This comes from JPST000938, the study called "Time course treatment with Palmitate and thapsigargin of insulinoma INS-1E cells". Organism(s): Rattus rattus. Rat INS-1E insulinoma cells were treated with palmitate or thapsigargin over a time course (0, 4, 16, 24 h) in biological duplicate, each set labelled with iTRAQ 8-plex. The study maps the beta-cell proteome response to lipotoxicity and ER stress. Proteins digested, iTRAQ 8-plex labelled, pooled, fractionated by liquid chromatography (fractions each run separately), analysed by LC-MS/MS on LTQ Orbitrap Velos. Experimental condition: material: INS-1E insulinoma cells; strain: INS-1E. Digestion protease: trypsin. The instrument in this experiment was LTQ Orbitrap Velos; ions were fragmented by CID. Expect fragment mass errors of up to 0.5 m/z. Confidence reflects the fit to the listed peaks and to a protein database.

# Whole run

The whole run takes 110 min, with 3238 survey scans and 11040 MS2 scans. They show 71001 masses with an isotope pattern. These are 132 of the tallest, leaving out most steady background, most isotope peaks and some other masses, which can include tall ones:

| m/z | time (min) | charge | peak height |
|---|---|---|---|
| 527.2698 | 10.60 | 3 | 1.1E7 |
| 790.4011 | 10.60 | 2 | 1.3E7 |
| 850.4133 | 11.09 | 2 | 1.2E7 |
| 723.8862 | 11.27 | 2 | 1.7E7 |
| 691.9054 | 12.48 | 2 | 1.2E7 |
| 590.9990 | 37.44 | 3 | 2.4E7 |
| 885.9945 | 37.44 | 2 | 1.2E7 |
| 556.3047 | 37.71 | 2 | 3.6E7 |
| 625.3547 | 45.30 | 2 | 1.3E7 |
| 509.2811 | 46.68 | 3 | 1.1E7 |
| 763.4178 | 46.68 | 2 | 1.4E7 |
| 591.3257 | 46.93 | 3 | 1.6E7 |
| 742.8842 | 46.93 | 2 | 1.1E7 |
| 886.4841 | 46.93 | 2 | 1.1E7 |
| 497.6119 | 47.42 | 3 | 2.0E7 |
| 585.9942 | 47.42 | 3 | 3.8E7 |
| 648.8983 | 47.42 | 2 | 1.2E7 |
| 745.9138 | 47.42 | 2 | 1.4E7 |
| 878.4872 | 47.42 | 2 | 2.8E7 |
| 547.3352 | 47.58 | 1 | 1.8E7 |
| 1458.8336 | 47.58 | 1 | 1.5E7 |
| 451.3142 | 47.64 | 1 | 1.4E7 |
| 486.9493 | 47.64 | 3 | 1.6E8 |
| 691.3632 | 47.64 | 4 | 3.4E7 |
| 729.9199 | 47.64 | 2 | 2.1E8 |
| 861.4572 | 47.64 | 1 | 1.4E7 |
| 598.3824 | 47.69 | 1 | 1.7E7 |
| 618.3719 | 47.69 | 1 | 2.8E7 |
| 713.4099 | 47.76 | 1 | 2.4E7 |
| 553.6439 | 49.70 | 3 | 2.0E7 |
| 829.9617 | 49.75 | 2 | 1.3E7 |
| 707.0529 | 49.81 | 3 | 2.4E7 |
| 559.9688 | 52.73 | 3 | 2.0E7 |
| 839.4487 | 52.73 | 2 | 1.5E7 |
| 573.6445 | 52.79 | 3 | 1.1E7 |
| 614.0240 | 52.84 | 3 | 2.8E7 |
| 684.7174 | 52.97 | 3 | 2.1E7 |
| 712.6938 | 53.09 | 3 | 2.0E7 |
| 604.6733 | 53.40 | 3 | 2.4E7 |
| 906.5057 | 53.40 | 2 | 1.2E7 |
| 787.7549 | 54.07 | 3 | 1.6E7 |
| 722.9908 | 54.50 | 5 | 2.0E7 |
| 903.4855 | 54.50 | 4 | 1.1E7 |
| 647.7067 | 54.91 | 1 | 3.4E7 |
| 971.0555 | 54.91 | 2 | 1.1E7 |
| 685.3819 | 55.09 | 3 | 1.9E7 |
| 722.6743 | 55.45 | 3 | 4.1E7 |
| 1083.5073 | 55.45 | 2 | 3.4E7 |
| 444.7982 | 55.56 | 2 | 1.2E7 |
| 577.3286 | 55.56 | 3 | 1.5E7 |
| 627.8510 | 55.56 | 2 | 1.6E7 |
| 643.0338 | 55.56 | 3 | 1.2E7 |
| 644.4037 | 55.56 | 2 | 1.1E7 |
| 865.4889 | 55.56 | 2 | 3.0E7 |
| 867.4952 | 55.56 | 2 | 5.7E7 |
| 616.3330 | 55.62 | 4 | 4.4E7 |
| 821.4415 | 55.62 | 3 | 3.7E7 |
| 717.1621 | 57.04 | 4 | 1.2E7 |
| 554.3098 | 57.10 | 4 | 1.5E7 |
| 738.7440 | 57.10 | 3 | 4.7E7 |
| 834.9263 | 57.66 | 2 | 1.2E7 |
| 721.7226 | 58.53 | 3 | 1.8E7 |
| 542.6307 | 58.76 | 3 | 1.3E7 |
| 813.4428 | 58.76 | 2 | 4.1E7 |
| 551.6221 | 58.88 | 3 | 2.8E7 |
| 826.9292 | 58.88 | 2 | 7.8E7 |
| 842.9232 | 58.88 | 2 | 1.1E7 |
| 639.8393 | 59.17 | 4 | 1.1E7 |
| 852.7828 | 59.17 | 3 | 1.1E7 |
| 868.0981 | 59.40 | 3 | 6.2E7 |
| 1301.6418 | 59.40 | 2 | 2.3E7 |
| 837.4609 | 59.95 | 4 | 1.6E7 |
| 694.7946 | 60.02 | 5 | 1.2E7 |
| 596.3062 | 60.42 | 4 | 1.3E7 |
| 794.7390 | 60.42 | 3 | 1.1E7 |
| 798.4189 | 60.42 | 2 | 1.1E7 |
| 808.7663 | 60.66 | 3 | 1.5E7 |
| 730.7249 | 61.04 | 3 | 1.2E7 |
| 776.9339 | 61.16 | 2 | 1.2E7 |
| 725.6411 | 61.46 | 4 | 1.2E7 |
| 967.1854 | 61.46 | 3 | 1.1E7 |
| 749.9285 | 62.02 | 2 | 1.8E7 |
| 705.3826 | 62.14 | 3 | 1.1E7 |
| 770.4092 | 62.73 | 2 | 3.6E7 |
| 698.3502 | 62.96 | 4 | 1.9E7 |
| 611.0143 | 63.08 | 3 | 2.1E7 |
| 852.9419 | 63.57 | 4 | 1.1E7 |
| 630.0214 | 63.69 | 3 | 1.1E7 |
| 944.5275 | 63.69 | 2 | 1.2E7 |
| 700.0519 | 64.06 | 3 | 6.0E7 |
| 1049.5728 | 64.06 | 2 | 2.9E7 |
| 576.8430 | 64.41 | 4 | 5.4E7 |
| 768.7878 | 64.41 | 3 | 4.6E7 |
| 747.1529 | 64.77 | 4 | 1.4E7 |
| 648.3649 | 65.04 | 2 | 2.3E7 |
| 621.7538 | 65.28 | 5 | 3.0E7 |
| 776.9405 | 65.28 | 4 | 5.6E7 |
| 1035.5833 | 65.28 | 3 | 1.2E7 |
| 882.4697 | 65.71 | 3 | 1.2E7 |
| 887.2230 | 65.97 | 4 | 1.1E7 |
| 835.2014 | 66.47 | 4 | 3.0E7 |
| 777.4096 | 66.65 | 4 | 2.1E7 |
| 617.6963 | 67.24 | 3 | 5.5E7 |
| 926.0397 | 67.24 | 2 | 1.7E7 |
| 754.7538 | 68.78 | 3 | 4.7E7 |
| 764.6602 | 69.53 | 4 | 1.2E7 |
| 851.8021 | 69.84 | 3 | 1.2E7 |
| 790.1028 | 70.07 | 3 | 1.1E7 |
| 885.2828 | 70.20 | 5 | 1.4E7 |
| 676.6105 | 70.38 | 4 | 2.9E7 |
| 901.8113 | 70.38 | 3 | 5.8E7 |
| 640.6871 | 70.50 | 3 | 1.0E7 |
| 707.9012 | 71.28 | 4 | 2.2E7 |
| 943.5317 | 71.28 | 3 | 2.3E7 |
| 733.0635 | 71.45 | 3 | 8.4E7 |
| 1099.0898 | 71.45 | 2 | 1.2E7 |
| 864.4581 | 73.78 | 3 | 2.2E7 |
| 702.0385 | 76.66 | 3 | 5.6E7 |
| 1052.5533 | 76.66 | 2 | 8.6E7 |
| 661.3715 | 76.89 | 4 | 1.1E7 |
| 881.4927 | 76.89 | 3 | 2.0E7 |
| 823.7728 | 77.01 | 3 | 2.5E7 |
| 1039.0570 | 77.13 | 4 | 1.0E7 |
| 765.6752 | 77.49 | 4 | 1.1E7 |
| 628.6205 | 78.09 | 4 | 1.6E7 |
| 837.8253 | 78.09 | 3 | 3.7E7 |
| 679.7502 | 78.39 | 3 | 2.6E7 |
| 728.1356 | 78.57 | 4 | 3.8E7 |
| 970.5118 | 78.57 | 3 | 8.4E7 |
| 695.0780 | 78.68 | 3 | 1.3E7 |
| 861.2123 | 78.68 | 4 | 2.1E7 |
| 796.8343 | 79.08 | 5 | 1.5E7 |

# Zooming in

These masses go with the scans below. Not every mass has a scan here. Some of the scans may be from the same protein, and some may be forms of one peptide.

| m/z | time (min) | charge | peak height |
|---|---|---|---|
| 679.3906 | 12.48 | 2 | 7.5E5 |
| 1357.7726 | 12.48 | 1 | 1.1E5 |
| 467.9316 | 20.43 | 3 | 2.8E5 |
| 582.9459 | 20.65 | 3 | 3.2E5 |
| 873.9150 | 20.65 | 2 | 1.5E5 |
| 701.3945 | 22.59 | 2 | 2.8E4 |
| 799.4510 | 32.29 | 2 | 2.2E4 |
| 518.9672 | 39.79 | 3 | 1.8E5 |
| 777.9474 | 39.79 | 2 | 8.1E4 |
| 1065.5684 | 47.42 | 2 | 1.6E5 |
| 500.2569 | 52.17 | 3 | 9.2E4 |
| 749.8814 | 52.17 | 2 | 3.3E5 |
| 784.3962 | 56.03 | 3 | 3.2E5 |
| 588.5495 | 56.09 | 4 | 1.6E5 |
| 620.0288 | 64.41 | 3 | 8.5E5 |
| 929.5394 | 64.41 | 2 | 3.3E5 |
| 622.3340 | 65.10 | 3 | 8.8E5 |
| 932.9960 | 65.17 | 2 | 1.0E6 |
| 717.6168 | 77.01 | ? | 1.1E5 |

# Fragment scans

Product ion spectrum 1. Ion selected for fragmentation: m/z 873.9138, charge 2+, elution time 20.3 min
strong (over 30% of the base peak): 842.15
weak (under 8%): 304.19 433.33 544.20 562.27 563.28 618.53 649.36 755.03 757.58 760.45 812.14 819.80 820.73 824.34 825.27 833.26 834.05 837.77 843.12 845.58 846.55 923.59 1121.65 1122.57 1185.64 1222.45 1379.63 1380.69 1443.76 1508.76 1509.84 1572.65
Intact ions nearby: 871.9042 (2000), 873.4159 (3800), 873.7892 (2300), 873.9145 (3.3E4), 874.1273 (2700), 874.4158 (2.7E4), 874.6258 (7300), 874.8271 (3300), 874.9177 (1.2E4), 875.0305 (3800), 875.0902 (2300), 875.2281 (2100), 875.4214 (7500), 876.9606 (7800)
Assignment: [iTRAQ8plex]-RVSFEM[Oxidation]DEEER
How sure: 90%
Not ruled out: none
Matched peaks: y2 304.19, y4 562.27, y4 13C 563.28, b5 923.59, b7 1185.64, b9 1443.76

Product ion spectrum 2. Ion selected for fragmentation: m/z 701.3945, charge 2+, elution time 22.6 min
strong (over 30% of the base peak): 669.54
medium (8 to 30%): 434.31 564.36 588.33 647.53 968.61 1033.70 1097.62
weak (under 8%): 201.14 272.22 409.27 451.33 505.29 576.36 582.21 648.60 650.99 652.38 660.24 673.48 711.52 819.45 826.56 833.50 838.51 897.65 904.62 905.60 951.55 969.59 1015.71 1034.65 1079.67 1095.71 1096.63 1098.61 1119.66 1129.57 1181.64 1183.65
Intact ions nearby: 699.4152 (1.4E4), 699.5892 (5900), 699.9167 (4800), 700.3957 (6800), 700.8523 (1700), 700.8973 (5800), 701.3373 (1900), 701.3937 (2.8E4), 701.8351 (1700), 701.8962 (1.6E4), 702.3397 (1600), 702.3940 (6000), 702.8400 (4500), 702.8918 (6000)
Assignment: [iTRAQ8plex]-EAADM[Oxidation]LK[iTRAQ8plex]
How sure: 99%
Not ruled out: none
Matched peaks: b1 434.31, y1 451.33, b2 505.29, y2 564.36, b3 576.36, b4-18 673.48, y3 711.52, y4 826.56, b5 838.51, y5 897.65, y6 968.61, y6 13C 969.59

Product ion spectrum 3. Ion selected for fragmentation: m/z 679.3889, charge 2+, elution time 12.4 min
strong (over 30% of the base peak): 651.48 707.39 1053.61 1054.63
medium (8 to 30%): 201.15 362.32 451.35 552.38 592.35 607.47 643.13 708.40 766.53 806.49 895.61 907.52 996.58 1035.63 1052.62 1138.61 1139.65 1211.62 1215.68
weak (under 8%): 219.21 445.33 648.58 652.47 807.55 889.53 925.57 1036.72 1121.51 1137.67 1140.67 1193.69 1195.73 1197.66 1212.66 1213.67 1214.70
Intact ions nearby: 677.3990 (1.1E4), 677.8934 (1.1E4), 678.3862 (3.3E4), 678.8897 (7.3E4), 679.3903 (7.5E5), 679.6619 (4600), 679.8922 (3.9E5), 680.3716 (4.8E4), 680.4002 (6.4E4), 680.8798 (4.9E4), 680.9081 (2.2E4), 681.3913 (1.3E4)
Assignment: [iTRAQ8plex]-GTEDVTK[iTRAQ8plex]
How sure: 99%
Not ruled out: none
Matched peaks: b1 362.32, b2-18 445.33, y1 451.35, y2 552.38, b3 592.35, y3 651.48, y3 13C 652.47, b4 707.39, b4 13C 708.40, y4 766.53, b5 806.49, b5 13C 807.55, b6-18 889.53, y5 895.61, b6 907.52, y6 996.58

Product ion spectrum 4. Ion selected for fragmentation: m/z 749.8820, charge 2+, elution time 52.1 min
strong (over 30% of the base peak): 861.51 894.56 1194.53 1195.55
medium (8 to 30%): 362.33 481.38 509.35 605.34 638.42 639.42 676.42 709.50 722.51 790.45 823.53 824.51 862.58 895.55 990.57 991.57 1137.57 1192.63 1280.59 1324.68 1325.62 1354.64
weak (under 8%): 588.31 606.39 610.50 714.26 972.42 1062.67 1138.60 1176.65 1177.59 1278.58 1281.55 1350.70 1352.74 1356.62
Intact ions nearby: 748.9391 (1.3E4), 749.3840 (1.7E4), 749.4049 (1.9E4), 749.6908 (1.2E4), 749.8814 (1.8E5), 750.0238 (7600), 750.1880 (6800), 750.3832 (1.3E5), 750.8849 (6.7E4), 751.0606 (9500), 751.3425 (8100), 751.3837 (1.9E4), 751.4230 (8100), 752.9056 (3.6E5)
Assignment: [iTRAQ8plex]-GFEANAPAFDR
How sure: 99%
Not ruled out: none
Matched peaks: b1 362.33, a2 481.38, b2 509.35, y5-17 588.31, y5 605.34, y5 13C 606.39, a3 610.50, b3 638.42, b3 13C 639.42, y6 676.42, b4 709.50, y7 790.45, b5 823.53, b5 13C 824.51, y8 861.51, y8 13C 862.58, b6 894.56, b6 13C 895.55, y9-18 972.42, y9 990.57, b8 1062.67, y10 1137.57, y10 13C 1138.60, b9-17 1192.63, b10 1324.68, b10 13C 1325.62

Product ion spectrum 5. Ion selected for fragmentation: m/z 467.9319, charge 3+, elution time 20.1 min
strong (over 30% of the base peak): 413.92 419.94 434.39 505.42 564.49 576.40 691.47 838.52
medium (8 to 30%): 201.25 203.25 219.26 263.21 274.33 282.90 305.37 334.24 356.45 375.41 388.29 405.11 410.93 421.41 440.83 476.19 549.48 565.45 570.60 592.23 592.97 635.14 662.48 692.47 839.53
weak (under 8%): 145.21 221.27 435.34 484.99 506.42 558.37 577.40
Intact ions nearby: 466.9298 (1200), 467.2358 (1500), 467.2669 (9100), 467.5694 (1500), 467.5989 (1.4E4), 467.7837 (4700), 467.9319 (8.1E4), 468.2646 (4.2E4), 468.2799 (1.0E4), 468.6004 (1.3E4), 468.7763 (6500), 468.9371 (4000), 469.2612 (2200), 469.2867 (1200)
The same neutral mass as scan 2, at another charge, but 2 min earlier. The peaks in common include that scan's b1, b2, b3, b5 and y2.
Assignment: [iTRAQ8plex]-EAADM[Oxidation]LK[iTRAQ8plex]
How sure: 98%
Not ruled out: none
Matched peaks: y2^2 282.90, y3^2 356.45, b5-18^2 410.93, y4^2 413.92, b5^2 419.94, b1 434.39, b1 13C 435.34, y6^2 484.99, b2 505.42, b2 13C 506.42, b3-18 558.37, y2 564.49, y2 13C 565.45, b3 576.40, b3 13C 577.40, b4 691.47, b4 13C 692.47, b5 838.52, b5 13C 839.53

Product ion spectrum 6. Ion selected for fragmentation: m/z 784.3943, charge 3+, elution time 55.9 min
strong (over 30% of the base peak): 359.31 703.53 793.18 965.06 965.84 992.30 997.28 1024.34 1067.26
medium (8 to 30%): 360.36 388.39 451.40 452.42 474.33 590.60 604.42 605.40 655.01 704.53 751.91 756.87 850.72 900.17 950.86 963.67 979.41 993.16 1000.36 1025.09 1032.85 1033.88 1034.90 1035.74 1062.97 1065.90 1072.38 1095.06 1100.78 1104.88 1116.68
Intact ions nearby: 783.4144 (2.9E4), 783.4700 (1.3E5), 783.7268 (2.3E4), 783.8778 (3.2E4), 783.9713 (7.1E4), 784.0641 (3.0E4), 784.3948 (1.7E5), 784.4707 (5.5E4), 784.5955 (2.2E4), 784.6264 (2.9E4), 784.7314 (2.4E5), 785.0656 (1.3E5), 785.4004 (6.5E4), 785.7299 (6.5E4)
Assignment: [iTRAQ8plex]-M[Oxidation]TVDFEEC[Carbamidomethyl]LK[iTRAQ8plex]DSPR
How sure: 98%
Not ruled out: none
Matched peaks: y3 359.31, y3 13C 360.36, b1 452.42, y4 474.33, y7^2 590.60, y8^2 655.01, y10^2 793.18, y11^2 850.72, y12^2 900.17, y13^2 950.86, b11^2 997.28

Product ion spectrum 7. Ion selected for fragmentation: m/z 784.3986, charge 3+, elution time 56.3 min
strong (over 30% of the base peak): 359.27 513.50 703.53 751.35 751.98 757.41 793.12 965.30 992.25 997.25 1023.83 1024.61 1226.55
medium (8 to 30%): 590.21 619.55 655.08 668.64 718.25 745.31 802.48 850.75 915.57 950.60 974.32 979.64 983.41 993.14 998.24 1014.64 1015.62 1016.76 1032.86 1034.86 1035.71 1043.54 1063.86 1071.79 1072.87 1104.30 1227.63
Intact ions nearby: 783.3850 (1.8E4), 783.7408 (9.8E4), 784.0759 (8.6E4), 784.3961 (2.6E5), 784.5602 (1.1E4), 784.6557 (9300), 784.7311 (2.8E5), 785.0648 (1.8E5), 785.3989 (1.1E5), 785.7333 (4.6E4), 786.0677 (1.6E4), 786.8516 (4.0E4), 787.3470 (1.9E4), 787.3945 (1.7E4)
The same precursor as scan 6 and at about the same time. The peaks in common include that scan's b11^2, y3, y7^2, y8^2, y10^2, y11^2 and y13^2.
Assignment: [iTRAQ8plex]-M[Oxidation]TVDFEEC[Carbamidomethyl]LK[iTRAQ8plex]DSPR
How sure: 90%
Not ruled out: none
Matched peaks: y3 359.27, y7^2 590.21, y8^2 655.08, y10^2 793.12, y11^2 850.75, y13^2 950.60, b11^2 997.25, b6 1043.54

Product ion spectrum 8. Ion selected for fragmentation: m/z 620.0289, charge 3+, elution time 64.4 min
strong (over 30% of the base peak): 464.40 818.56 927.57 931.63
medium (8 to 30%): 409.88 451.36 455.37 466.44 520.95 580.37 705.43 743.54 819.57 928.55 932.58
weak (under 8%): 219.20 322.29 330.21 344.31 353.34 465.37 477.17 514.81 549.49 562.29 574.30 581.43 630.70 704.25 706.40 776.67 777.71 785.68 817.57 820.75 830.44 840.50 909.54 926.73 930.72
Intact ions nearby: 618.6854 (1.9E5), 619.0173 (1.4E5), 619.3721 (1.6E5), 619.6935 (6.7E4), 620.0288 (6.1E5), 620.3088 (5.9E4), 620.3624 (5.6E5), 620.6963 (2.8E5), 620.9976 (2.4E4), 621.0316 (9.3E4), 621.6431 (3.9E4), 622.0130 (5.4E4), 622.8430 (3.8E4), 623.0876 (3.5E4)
Assignment: [iTRAQ8plex]-DATLLLPSYEK[iTRAQ8plex]
How sure: 99%
Not ruled out: none
Matched peaks: b5^2 409.88, y1 451.36, y5-18^2 455.37, y5^2 464.40, b6^2 466.44, b7^2 514.81, y6^2 520.95, b8-18^2 549.49, b3-18 574.30, y2 580.37, y2 13C 581.43, b4 705.43, b4 13C 706.40, y3 743.54, b5 818.56, b5 13C 819.57, y4 830.44, y5-18 909.54, y5 927.57, y5 13C 928.55, b6 931.63, b6 13C 932.58

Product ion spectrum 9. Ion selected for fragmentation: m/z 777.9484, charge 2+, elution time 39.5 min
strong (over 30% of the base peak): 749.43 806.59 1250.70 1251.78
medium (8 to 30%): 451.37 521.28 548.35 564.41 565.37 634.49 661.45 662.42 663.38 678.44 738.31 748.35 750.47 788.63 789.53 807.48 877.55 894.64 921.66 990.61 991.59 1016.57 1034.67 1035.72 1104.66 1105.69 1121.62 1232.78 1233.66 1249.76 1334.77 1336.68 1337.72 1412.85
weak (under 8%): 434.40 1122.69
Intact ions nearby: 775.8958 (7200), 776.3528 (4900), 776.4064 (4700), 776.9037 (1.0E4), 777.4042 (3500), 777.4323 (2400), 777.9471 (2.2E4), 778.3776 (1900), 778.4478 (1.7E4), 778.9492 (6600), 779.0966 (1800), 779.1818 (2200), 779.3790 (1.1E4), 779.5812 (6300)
Assignment: [iTRAQ8plex]-SEIDQINK[iTRAQ8plex]
How sure: 99%
Not ruled out: none
Matched peaks: y1-17 434.40, y1 451.37, b2 521.28, y2-17 548.35, y2 565.37, b3 634.49, y3-17 661.45, y3 678.44, b4 749.43, b4 13C 750.47, y4-17 789.53, y4 806.59, y4 13C 807.48, b5 877.55, y5 921.66, b6 990.61, y6 1034.67, y6 13C 1035.72, b7 1104.66, b7 13C 1105.69

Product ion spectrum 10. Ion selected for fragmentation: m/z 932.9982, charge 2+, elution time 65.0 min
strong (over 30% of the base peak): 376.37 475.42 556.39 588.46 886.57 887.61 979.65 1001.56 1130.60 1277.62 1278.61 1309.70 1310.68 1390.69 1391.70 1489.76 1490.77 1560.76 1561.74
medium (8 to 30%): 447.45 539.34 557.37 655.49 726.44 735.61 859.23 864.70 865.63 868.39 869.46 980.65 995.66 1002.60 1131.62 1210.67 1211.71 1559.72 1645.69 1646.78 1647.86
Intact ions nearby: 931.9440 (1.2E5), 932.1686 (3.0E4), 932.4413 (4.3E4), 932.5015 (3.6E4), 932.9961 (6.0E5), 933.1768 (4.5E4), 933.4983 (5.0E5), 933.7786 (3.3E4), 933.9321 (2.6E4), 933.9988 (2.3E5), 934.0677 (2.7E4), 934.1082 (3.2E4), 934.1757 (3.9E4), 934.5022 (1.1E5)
Assignment: [iTRAQ8plex]-AVIFEDC[Carbamidomethyl]AVPVANR
How sure: 99%
Not ruled out: none
Matched peaks: b1 376.37, a2 447.45, b2 475.42, y5-17 539.34, y5 556.39, y5 13C 557.37, b3 588.46, y6 655.49, y7 726.44, b4 735.61, b5 864.70, b5 13C 865.63, y8 886.57, y8 13C 887.61, b6 979.65, b6 13C 980.65, y9 1001.56, y9 13C 1002.60, y10 1130.60, y10 13C 1131.62, b8 1210.67, b8 13C 1211.71, y11 1277.62, y11 13C 1278.61, b9 1309.70, b9 13C 1310.68, y12 1390.69, y12 13C 1391.70, y13 1489.76, y13 13C 1490.77

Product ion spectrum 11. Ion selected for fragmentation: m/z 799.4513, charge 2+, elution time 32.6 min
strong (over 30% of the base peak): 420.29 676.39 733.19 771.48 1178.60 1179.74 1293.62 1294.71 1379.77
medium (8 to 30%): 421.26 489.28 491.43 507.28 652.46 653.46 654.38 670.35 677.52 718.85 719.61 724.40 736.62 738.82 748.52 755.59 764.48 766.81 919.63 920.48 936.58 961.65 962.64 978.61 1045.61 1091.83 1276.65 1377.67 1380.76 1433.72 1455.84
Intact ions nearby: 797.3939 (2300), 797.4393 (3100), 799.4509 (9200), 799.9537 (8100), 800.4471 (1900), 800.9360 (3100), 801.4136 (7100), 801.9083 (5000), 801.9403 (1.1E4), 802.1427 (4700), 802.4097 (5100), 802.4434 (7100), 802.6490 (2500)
Assignment: [iTRAQ8plex]-DSLQNGK[iTRAQ8plex]LD
How sure: 99%
Not ruled out: none
Matched peaks: b1 420.29, b1 13C 421.26, b2-18 489.28, b2 507.28, b7^2 676.39, b8^2 733.19, y4 736.62, b4 748.52, b6 919.63, y6-17 961.65, y6 978.61, y7 1091.83, y8 1178.60, y8 13C 1179.74

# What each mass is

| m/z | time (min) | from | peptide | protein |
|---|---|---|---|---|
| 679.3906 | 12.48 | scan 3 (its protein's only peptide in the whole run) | [iTRAQ8plex]-GTEDVTK[iTRAQ8plex] | a variant or close relative of Slc2a2 (rests on one peptide) |
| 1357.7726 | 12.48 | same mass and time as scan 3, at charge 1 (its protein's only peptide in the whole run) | [iTRAQ8plex]-GTEDVTK[iTRAQ8plex] | a variant or close relative of Slc2a2 (rests on one peptide) |
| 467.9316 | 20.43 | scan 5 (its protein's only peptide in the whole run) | [iTRAQ8plex]-EAADM[Oxidation]LK[iTRAQ8plex] | Dnm1l (rests on one peptide) |
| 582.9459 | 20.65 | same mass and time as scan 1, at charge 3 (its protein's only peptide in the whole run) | [iTRAQ8plex]-RVSFEM[Oxidation]DEEER | Chchd6 (rests on one peptide) |
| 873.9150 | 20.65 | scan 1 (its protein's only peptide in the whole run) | [iTRAQ8plex]-RVSFEM[Oxidation]DEEER | Chchd6 (rests on one peptide) |
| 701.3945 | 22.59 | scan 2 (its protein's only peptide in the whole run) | [iTRAQ8plex]-EAADM[Oxidation]LK[iTRAQ8plex] | Dnm1l (rests on one peptide) |
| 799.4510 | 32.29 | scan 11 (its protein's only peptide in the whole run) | [iTRAQ8plex]-DSLQNGK[iTRAQ8plex]LD | Tlcd4 (rests on one peptide) |
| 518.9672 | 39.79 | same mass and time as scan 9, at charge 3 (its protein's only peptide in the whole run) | [iTRAQ8plex]-SEIDQINK[iTRAQ8plex] | Cdk11b (rests on one peptide) |
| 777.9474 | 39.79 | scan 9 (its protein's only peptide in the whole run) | [iTRAQ8plex]-SEIDQINK[iTRAQ8plex] | Cdk11b (rests on one peptide) |
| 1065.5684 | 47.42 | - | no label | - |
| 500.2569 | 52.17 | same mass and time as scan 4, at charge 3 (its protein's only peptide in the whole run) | [iTRAQ8plex]-GFEANAPAFDR | Synj1 (rests on one peptide) |
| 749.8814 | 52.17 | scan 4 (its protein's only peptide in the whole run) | [iTRAQ8plex]-GFEANAPAFDR | Synj1 (rests on one peptide) |
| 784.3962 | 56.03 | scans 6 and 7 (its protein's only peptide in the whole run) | [iTRAQ8plex]-M[Oxidation]TVDFEEC[Carbamidomethyl]LK[iTRAQ8plex]DSPR | Acap2 (rests on one peptide) |
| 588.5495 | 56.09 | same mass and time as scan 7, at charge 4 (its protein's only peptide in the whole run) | [iTRAQ8plex]-M[Oxidation]TVDFEEC[Carbamidomethyl]LK[iTRAQ8plex]DSPR | Acap2 (rests on one peptide) |
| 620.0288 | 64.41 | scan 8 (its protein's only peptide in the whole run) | [iTRAQ8plex]-DATLLLPSYEK[iTRAQ8plex] | Dtx3 (rests on one peptide) |
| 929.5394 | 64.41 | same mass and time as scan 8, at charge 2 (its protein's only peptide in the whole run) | [iTRAQ8plex]-DATLLLPSYEK[iTRAQ8plex] | Dtx3 (rests on one peptide) |
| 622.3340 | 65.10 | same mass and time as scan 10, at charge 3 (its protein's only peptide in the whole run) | [iTRAQ8plex]-AVIFEDC[Carbamidomethyl]AVPVANR | Acad8 (rests on one peptide) |
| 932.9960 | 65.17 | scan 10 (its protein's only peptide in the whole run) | [iTRAQ8plex]-AVIFEDC[Carbamidomethyl]AVPVANR | Acad8 (rests on one peptide) |
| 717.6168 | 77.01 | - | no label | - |